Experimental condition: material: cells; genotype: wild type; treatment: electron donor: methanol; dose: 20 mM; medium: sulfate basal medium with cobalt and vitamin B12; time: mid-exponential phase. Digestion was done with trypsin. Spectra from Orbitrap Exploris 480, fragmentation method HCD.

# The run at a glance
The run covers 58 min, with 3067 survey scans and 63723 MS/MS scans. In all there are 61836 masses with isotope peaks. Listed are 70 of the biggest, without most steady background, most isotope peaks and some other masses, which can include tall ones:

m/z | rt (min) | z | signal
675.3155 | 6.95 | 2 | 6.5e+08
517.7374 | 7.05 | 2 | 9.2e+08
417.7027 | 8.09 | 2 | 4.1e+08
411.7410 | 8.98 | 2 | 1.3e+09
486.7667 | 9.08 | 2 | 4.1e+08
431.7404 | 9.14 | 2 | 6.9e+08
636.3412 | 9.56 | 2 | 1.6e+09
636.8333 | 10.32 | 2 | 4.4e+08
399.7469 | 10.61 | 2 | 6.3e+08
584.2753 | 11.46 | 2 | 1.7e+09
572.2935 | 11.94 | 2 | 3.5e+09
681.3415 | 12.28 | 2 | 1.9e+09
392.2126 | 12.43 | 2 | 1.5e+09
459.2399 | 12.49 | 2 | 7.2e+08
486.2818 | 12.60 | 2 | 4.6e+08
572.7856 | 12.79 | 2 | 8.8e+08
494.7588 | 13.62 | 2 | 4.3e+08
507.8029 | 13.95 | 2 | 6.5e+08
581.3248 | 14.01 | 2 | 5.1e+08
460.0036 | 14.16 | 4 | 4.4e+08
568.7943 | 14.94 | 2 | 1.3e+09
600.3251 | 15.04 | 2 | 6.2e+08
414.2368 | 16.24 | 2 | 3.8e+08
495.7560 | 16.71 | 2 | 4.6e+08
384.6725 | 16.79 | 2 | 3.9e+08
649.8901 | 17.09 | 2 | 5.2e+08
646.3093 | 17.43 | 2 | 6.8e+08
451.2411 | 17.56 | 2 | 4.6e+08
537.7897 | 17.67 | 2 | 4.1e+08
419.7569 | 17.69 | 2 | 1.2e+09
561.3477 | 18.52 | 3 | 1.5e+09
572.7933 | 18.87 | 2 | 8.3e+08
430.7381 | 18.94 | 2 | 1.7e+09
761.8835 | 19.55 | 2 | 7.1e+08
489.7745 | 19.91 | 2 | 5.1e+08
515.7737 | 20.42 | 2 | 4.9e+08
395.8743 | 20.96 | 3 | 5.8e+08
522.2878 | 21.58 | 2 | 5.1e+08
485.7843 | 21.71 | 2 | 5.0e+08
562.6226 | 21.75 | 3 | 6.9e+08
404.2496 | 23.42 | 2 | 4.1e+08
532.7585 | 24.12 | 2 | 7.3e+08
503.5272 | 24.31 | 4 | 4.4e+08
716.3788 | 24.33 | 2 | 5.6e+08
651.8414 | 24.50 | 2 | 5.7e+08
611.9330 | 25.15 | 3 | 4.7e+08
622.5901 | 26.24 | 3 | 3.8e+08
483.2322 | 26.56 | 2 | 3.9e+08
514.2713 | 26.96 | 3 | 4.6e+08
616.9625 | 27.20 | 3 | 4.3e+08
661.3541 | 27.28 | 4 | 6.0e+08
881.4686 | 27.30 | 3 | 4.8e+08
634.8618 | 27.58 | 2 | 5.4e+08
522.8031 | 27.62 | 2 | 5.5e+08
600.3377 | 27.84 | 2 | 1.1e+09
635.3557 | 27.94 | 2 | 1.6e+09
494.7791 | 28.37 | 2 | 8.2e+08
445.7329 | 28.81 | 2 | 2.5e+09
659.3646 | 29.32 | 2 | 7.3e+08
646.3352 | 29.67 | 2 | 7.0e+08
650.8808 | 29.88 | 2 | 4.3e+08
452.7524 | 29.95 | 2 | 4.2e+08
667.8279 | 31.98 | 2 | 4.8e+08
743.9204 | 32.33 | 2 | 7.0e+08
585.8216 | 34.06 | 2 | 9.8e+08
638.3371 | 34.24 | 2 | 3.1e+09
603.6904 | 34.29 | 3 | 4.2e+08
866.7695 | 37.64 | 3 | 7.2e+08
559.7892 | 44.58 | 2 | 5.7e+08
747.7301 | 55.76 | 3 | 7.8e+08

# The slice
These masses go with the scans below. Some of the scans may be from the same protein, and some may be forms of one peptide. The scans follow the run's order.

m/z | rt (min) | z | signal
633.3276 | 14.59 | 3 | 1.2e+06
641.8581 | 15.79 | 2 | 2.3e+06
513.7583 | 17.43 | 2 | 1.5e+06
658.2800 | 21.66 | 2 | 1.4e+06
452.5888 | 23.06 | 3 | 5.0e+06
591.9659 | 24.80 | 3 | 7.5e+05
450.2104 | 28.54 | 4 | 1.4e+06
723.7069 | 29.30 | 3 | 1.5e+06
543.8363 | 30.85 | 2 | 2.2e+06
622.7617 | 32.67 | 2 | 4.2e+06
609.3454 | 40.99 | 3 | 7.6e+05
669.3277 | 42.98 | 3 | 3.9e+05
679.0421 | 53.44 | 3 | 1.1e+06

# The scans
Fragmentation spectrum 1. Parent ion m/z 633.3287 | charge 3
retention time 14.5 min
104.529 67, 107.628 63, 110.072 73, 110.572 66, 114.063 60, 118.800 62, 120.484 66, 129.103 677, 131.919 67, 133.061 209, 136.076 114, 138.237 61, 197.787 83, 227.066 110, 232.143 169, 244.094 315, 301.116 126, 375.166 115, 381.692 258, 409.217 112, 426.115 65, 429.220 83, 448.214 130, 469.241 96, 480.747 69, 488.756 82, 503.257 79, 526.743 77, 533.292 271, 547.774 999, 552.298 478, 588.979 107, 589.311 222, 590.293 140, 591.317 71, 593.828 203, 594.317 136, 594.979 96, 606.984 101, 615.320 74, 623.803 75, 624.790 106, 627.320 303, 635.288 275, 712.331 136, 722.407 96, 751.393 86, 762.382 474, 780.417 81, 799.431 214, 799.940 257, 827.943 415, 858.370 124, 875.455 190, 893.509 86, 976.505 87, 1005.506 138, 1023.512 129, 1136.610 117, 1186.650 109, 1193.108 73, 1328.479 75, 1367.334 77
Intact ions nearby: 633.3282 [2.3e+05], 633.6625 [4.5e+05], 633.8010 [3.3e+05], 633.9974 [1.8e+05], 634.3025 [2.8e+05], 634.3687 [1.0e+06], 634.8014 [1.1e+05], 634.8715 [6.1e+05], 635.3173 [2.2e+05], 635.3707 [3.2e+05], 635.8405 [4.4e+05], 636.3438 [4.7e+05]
Best match: DQGPGKEPLTIKGESEGR, 0.99
Fragment ions: y2+ (232.143); y4+ (448.214); y7+ (762.382); y7++ (381.692); y8+ (875.455); y9+ (976.505); y9++ (488.756); y11+ (1186.650); y11++ (593.828); y13++ (722.407); y15++ (799.431); y15+++ (533.292); y16++ (827.943); y16+++ (552.298); b2+ (244.094); b3+ (301.116); b7+ (712.331); b10+ (1023.512); b11+ (1136.610); y8-H2O++ (429.220); b2-NH3+ (227.066); b10-H2O+ (1005.506); b10-H2O++ (503.257); parent-H2O+++ (627.320); y15++ 13C (799.940)

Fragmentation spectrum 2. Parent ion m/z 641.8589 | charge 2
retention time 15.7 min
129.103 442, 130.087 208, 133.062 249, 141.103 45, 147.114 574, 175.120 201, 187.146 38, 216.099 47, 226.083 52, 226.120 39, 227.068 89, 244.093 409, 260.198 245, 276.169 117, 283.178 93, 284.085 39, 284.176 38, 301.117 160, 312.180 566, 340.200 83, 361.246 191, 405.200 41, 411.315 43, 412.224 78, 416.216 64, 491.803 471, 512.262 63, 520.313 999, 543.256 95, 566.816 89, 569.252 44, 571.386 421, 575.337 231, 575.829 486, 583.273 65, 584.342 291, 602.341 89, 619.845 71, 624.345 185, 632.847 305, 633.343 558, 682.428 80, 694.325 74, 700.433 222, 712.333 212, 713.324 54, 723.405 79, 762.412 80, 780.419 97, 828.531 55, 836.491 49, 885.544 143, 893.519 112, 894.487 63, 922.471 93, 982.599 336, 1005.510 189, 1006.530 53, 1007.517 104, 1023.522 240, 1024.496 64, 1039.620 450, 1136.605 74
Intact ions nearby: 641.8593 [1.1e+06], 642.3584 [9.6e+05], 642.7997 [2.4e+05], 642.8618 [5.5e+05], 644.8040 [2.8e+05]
Compared with scan 1, this peptide measures about 615.26 Da lighter. Shared peaks include scan 1's b2+, b3+, b7+, b10+ and b11+. Moved by the same mass, divided by the ion's charge: that scan's y8+ to 260.198 (y2+ here), y9+ to 361.246 (y3+ here), y11+ to 571.386 (y5+ here), y15++ to 491.803 (y9++ here), y16++ to 520.313 (y10++ here).
Best match: DQGPGKEPLTIK, 0.99
Fragment ions: y1+ (147.114); y2+ (260.198); y3+ (361.246); y5+ (571.386); y6+ (700.433); y7+ (828.531); y8+ (885.544); y9+ (982.599); y9++ (491.803); y10+ (1039.620); y10++ (520.313); y11++ (584.342); b2+ (244.093); b3+ (301.117); b7+ (712.333); b8++ (405.200); b9+ (922.471); b10+ (1023.522); b10++ (512.262); b11+ (1136.605); y1-H2O+ (129.103); y1-NH3+ (130.087); y6-H2O+ (682.428); y11-H2O++ (575.337); y11-NH3++ (575.829); b2-H2O+ (226.083); b2-NH3+ (227.068); b3-NH3+ (284.085); b7-H2O+ (694.325); b10-H2O+ (1005.510); a2+ (216.099); parent-H2O++ (632.847); parent-NH3++ (633.343); PGK internal (283.178); GPGK internal (340.200); PGKE internal (412.224)

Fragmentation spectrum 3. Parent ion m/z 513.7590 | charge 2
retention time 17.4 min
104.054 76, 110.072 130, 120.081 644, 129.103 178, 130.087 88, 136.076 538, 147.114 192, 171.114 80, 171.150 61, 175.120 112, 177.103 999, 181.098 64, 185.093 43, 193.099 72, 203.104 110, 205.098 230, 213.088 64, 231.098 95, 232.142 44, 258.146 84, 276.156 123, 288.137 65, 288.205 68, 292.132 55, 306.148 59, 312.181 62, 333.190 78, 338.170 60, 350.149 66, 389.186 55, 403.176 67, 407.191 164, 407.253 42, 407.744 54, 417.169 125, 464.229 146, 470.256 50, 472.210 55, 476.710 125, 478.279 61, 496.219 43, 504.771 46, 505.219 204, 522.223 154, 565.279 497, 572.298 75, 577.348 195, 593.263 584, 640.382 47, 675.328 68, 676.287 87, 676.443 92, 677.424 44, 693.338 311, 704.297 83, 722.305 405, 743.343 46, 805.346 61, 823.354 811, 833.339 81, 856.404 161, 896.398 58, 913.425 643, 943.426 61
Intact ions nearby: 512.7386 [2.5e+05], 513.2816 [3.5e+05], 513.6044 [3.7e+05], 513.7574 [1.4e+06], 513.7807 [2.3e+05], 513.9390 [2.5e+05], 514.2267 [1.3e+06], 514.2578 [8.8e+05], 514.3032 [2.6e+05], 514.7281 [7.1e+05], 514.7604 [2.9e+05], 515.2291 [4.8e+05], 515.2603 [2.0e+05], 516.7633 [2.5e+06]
Best match: IGYQTMTGR, 0.99
Fragment ions: y1+ (175.120); y2+ (232.142); y3+ (333.190); y4+ (464.229); y5+ (565.279); y6+ (693.338); y7+ (856.404); y8+ (913.425); b2+ (171.114); y6-H2O+ (675.328); y6-H2O++ (338.170); y8-NH3+ (896.398); imm(M) (104.054); imm(Y) (136.076)
Probable co-eluting peptide: GFTEADMEK, charge 2, m/z 514.23; its peaks: y1+ (147.114); b2+ (205.098); y2+ (276.156); b3+ (306.148); y4+ (522.223); y5+ (593.263); y6+ (722.305); y7+ (823.354)

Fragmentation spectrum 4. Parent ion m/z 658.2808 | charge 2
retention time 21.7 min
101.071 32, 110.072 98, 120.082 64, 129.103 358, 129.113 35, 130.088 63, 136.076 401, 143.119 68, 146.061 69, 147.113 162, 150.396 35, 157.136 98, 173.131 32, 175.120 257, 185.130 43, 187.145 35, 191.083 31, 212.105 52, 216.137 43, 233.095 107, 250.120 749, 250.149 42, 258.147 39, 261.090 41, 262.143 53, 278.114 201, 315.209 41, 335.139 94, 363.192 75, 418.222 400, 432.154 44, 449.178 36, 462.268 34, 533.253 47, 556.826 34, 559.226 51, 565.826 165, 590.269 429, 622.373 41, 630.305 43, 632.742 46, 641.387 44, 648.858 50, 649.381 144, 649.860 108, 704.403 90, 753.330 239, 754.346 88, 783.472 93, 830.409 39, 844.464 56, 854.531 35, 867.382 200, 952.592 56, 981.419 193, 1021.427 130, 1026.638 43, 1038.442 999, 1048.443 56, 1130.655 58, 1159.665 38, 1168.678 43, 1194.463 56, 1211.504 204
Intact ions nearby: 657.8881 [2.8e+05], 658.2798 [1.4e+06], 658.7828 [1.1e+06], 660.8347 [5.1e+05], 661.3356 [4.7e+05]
Best match: NYGNNYGDGWR, 0.99
Fragment ions: y1+ (175.120); y3+ (418.222); y4+ (533.253); y5+ (590.269); y6+ (753.330); y7+ (867.382); y8+ (981.419); y9+ (1038.442); b2+ (278.114); b3+ (335.139); b4+ (449.178); y9-NH3+ (1021.427); b2-NH3+ (261.090); b4-NH3+ (432.154); a2+ (250.120); imm(R) (129.113); imm(Y) (136.076)

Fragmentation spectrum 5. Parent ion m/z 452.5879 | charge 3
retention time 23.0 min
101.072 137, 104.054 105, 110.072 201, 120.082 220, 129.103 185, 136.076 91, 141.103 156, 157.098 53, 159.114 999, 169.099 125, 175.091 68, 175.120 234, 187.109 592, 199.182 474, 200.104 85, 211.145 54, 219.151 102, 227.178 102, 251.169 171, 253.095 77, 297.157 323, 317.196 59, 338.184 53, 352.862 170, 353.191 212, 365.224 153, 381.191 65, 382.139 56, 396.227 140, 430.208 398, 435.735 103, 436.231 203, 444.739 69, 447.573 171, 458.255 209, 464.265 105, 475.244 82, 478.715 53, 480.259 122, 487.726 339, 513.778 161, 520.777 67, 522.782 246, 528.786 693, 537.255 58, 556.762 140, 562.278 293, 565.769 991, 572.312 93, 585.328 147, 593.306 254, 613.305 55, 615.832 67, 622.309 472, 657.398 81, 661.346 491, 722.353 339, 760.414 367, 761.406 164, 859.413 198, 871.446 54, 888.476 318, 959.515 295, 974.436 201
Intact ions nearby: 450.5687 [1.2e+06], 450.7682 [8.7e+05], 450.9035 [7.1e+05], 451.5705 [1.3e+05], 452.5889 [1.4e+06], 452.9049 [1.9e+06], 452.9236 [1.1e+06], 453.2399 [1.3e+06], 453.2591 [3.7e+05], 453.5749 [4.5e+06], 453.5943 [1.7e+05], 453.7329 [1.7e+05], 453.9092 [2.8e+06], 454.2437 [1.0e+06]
Best match: SVLPAQVVSHYR, 0.99
Fragment ions: y1+ (175.120); y2+ (338.184); y3+ (475.244); y4+ (562.278); y5+ (661.346); y6+ (760.414); y7+ (888.476); y7++ (444.739); y8+ (959.515); y8++ (480.259); y9++ (528.786); y9+++ (352.862); y10++ (585.328); b2+ (187.109); y7-NH3+ (871.446); y7-H2O++ (435.735); y7-NH3++ (436.231); b2-H2O+ (169.099); a2+ (159.114); AQ internal (200.104); LP internal (211.145); PAQ internal (297.157); PAQV internal (396.227); imm(Q) (101.072); imm(H) (110.072); imm(Y) (136.076)
Probable co-eluting peptide: LLGVDHEEFAAR, charge 3, m/z 452.90; its peaks: b2+ (227.178); y3+ (317.196); y4+ (464.265); y5+ (593.306); y6+ (722.353); y7+ (859.413); y8+ (974.436)

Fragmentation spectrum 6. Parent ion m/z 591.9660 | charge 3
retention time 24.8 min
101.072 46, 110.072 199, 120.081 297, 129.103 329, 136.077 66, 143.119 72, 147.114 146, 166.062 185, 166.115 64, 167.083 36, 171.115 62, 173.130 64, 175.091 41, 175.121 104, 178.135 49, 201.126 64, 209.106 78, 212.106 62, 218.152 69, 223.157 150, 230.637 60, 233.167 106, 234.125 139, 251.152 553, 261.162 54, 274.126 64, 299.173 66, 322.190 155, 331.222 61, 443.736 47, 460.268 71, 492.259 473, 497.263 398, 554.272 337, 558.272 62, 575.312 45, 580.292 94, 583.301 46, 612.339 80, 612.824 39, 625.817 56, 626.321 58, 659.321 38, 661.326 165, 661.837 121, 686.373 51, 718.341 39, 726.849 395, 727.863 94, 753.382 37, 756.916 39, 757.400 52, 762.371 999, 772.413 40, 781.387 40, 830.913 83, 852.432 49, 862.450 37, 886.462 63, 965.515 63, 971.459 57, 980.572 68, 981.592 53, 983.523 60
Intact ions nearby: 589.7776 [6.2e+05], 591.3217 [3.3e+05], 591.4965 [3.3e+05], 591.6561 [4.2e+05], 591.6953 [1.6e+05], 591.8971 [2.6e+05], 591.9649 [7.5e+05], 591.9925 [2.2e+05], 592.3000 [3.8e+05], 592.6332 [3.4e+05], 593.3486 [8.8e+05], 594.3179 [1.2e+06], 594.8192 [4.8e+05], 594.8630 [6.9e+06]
Best match: LHAMAAADGFLTDERR, 0.99
Fragment ions: y1+ (175.121); y2+ (331.222); y2++ (166.115); y3+ (460.268); y3++ (230.637); y8++ (497.263); y11++ (625.817); y12++ (661.326); y13++ (726.849); y14++ (762.371); y15++ (830.913); y15+++ (554.272); b2+ (251.152); b3+ (322.190); y4-NH3+ (558.272); y5-NH3+ (659.321); y13-NH3++ (718.341); a2+ (223.157); HA internal (209.106); FL-CO internal (233.167); FL internal (261.162); AMA internal (274.126); imm(H) (110.072); imm(F) (120.081); y11++ 13C (626.321)

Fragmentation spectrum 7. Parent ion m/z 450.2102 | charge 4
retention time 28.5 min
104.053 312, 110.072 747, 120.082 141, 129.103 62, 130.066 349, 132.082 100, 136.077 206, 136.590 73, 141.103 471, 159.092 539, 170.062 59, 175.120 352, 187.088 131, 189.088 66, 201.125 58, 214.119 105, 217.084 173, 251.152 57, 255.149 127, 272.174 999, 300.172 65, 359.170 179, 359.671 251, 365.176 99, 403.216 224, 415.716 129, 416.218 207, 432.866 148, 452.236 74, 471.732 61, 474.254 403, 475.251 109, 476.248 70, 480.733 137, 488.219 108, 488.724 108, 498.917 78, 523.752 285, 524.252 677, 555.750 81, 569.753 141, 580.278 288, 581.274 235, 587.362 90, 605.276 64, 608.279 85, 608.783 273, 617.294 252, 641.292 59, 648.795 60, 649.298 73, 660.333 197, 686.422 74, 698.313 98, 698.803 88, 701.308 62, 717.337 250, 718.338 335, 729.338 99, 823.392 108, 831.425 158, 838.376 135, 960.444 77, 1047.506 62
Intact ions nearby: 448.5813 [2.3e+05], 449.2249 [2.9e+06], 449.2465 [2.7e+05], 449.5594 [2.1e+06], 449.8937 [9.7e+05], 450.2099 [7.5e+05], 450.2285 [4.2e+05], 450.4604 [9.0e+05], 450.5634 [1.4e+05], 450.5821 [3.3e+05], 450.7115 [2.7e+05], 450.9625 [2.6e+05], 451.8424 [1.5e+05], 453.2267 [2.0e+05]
Best match: DGMHFLHHYWAMPR, 0.99
Fragment ions: y1+ (175.120); y2+ (272.174); y2++ (136.590); y3+ (403.216); y4+ (474.254); y5+ (660.333); y6+ (823.392); y7++ (480.733); y11+++ (498.917); b6+ (701.308); b7+ (838.376); b8++ (488.219); b9++ (569.753); b11++ (698.313); y2-NH3+ (255.149); LH internal (251.152); imm(M) (104.053); imm(H) (110.072); imm(F) (120.082); imm(Y) (136.077); imm(W) (159.092); b8++ 13C (488.724)

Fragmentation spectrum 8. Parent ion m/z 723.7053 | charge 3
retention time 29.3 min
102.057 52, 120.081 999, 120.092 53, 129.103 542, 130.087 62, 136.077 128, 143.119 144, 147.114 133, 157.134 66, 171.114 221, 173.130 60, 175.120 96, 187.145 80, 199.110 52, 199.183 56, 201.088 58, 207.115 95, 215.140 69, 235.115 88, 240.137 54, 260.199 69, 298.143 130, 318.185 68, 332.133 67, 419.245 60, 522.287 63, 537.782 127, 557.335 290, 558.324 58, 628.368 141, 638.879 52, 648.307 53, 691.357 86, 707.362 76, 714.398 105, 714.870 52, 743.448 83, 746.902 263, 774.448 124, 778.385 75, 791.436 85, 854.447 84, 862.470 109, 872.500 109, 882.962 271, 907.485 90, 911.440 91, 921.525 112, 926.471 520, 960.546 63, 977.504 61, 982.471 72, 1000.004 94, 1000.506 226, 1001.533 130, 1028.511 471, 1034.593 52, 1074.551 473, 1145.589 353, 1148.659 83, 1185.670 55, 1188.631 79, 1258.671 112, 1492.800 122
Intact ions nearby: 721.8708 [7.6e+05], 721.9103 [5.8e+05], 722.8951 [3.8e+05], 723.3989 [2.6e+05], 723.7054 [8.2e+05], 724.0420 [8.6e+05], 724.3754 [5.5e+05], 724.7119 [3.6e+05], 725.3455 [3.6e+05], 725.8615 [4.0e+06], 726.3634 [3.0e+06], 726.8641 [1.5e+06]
Best match: LGFSGSQPHLAPDAYAPEALK, 0.99
Fragment ions: y1+ (147.114); y2+ (260.199); y5+ (557.335); y6+ (628.368); y7+ (791.436); y8+ (862.470); y9+ (977.504); y10+ (1074.551); y10++ (537.782); y11+ (1145.589); y12+ (1258.671); y14+ (1492.800); y14++ (746.902); y16++ (854.447); y17++ (882.962); y18++ (926.471); y19++ (1000.004); y20++ (1028.511); b2+ (171.114); b3+ (318.185); b9+ (911.440); y1-H2O+ (129.103); y1-NH3+ (130.087); a2+ (143.119); EA internal (201.088); APE internal (298.143); PHLA internal (419.245); imm(E) (102.057); imm(F) (120.081); imm(Y) (136.077)

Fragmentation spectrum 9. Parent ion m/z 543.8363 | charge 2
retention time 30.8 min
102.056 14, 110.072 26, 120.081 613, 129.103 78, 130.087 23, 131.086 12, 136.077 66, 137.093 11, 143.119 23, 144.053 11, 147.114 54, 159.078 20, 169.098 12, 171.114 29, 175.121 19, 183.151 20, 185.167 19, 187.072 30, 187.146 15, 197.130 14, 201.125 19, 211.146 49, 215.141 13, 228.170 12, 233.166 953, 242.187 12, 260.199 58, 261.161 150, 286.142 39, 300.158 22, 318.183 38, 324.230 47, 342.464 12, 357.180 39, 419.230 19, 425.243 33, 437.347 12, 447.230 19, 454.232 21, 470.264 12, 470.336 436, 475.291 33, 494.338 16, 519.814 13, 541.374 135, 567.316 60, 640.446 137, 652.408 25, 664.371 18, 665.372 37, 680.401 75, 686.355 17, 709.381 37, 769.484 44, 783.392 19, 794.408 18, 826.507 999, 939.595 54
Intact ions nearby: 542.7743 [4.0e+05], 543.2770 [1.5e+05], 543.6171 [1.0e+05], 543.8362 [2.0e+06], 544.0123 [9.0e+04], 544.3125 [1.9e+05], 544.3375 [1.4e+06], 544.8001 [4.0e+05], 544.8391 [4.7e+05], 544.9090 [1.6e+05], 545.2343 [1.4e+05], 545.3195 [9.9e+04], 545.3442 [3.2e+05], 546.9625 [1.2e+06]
Best match: FIGEVAPLIK, 0.99
Fragment ions: y1+ (147.114); y2+ (260.199); y4+ (470.336); y5+ (541.374); y6+ (640.446); y7+ (769.484); y8+ (826.507); y9+ (939.595); b2+ (261.161); b3+ (318.183); b4+ (447.230); y1-H2O+ (129.103); y1-NH3+ (130.087); y2-H2O+ (242.187); a2+ (233.166); a4+ (419.230); IG-CO internal (143.119); GE-CO internal (159.078); AP internal (169.098); IG internal (171.114); PL-CO internal (183.151); GE internal (187.072); PL internal (211.146); GEV internal (286.142); IGE internal (300.158); PLI internal (324.230); GEVA internal (357.180); imm(E) (102.056); imm(F) (120.081)

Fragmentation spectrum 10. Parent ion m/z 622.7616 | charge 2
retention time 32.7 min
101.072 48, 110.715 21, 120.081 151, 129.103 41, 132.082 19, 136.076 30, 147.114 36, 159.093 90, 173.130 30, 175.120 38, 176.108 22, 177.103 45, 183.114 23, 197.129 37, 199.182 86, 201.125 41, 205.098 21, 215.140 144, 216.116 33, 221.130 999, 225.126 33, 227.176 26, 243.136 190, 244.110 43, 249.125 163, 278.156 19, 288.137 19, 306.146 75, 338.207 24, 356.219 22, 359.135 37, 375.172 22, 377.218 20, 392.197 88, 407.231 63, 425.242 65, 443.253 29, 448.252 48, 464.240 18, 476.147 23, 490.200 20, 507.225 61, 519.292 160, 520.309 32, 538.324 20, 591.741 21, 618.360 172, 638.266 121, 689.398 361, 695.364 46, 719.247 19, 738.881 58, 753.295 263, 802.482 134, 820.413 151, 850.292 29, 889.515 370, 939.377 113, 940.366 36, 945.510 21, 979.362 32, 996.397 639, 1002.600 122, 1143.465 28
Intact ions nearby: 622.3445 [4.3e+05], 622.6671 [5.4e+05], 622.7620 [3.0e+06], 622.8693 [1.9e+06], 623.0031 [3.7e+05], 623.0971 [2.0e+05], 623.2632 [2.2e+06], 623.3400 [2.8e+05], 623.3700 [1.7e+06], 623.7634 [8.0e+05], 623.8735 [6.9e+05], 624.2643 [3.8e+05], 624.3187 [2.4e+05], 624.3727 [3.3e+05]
Best match: TFGWDMDNMK, 0.99
Fragment ions: y1+ (147.114); y2+ (278.156); y3+ (392.197); y4+ (507.225); y5+ (638.266); y6+ (753.295); y7+ (939.377); y8+ (996.397); y9+ (1143.465); b2+ (249.125); b3+ (306.146); y1-H2O+ (129.103); y3-NH3+ (375.172); y4-NH3+ (490.200); y8-NH3+ (979.362); b3-H2O+ (288.137); a2+ (221.130); FG-CO internal (177.103); FG internal (205.098); GW-CO internal (216.116); GW internal (244.110); GWD internal (359.135); DMDN internal (476.147); imm(F) (120.081); imm(W) (159.093)
Probable co-eluting peptide: ELISLAVAATTR, charge 2, m/z 622.87; its peaks: y1+ (175.120); b2+ (243.136); b3+ (356.219); y3+ (377.218); b4+ (443.253); y4+ (448.252); y5+ (519.292); y6+ (618.360); y7+ (689.398); y8+ (802.482); y9+ (889.515); y10+ (1002.600)

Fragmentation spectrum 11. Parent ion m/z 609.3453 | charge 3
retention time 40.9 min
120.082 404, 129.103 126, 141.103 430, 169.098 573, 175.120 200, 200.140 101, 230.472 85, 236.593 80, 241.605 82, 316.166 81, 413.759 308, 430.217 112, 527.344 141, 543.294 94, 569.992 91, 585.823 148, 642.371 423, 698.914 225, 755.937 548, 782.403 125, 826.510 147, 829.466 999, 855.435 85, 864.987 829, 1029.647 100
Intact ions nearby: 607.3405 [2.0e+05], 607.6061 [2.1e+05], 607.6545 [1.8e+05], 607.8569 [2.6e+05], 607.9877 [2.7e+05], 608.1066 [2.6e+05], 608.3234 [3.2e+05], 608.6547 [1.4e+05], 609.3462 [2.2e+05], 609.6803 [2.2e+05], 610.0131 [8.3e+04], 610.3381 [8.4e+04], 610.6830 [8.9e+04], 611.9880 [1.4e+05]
Best match: PAFNLLTQDWIPVRR, 0.99
Fragment ions: y1+ (175.120); y4+ (527.344); y6+ (826.510); y6++ (413.759); y9++ (585.823); y10++ (642.371); y11++ (698.914); y12++ (755.937); y13++ (829.466); y14++ (864.987); b2+ (169.098); b3+ (316.166); b4+ (430.217); b5+ (543.294); a2+ (141.103); imm(F) (120.082)

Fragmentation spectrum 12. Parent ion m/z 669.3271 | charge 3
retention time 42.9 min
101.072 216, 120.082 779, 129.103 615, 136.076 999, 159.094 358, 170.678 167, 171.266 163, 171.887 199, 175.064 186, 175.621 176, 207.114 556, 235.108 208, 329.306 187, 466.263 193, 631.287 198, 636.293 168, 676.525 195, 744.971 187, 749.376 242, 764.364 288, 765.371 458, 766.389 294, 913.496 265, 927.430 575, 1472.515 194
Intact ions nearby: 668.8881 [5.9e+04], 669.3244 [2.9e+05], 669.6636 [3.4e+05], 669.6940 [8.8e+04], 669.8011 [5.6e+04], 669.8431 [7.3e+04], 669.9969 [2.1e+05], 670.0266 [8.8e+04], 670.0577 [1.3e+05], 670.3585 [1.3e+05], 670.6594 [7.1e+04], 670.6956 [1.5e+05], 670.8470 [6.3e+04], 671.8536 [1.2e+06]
Best match: AYNQWLGFVYGAMDDKK, 0.90
Fragment ions: y5+ (636.293); y7+ (764.364); y8+ (927.430); y13++ (765.371); b2+ (235.108); y1-H2O+ (129.103); a2+ (207.114); imm(Q) (101.072); imm(F) (120.082); imm(Y) (136.076); imm(W) (159.094)

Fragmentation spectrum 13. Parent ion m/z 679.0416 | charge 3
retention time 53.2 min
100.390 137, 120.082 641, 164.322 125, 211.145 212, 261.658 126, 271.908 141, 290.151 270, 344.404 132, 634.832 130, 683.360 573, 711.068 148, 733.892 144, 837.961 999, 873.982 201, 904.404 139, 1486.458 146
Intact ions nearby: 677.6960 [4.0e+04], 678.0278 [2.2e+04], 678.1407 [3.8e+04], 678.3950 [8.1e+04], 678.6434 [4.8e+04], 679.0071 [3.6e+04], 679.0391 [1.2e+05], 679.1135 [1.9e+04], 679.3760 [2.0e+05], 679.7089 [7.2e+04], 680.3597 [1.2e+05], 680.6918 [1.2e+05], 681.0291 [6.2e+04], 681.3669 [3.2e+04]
Best match: AAFAPLVPFFNLFGDRPR, 0.60; or another sequence or form, 0.40
Fragment ions: y10++ (634.832); y11++ (683.360); y14++ (837.961); b3+ (290.151); PL internal (211.145); imm(F) (120.082)

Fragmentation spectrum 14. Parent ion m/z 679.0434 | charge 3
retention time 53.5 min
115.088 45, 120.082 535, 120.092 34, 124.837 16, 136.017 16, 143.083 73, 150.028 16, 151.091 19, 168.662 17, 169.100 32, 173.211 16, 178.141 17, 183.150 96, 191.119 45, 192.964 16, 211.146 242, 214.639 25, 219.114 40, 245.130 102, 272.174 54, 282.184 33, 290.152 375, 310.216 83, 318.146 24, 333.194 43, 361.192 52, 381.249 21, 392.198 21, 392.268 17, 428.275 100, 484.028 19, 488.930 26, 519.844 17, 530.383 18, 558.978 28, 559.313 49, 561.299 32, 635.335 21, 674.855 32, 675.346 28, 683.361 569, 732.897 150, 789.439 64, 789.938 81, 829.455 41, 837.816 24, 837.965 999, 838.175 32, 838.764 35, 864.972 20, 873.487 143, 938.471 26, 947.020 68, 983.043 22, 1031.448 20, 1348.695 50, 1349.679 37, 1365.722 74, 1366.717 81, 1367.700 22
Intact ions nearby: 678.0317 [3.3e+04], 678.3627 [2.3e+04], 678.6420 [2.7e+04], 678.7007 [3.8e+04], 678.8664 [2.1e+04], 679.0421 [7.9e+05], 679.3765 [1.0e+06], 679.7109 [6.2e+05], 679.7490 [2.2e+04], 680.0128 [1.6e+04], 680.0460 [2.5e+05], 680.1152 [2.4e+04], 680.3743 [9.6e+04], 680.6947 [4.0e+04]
Best match: AAFAPLVPFFNLFGDRPR, 0.99
Fragment ions: y2+ (272.174); y3+ (428.275); y3++ (214.639); y9++ (561.299); y11+ (1365.722); y11++ (683.361); y12++ (732.897); y13++ (789.439); y14++ (837.965); y15++ (873.487); y16++ (947.020); b2+ (143.083); b3+ (290.152); b4+ (361.192); y11-NH3+ (1348.695); y11-NH3++ (674.855); y14-NH3++ (829.455); y15-NH3++ (864.972); a2+ (115.088); a4+ (333.194); AP internal (169.100); PL-CO internal (183.150); AF-CO internal (191.119); PL internal (211.146); AF internal (219.114); PF internal (245.130); APL internal (282.184); PLV internal (310.216); PFF internal (392.198); imm(F) (120.082); y13++ 13C (789.938); y11+ 13C (1366.717)

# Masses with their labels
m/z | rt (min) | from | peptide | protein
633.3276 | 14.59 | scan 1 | DQGPGKEPLTIKGESEGR | casA
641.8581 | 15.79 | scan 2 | DQGPGKEPLTIK | casA
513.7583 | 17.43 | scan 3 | IGYQTMTGR | B12-binding domain-containing radical SAM protein (A0A4P6HUL6)
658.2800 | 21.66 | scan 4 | NYGNNYGDGWR | casA
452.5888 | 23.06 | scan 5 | SVLPAQVVSHYR | casA
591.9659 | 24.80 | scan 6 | LHAMAAADGFLTDERR | B12-binding domain-containing radical SAM protein (A0A4P6HUL6)
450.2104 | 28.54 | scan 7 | DGMHFLHHYWAMPR | casA
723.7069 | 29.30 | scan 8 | LGFSGSQPHLAPDAYAPEALK | casA
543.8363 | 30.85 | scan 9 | FIGEVAPLIK | casA
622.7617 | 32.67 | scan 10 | TFGWDMDNMK | casA
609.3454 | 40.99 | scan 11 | PAFNLLTQDWIPVRR | casA
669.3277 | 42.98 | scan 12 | AYNQWLGFVYGAMDDKK | casA
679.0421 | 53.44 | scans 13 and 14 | AAFAPLVPFFNLFGDRPR | casA

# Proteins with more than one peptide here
- Scans 1, 2, 4, 5, 7, 8, 9, 10, 11, 12 and 14: 11 peptides of Type I-E CRISPR-associated protein Cse1/CasA (casA, A0A4P6HI22, Solidesulfovibrio carbinolicus). These scans cover residues 2-16, 77-115, 256-269, 302-312, 320-366, 381-390 and 412-421 of its 550 residues. Scan 13 may belong here too.
- Scans 3 and 6: 2 peptides of B12-binding domain-containing radical SAM protein (C3Y92_18870, A0A4P6HUL6, Solidesulfovibrio carbinolicus). These scans cover residues 215-223 and 414-429 of its 510 residues.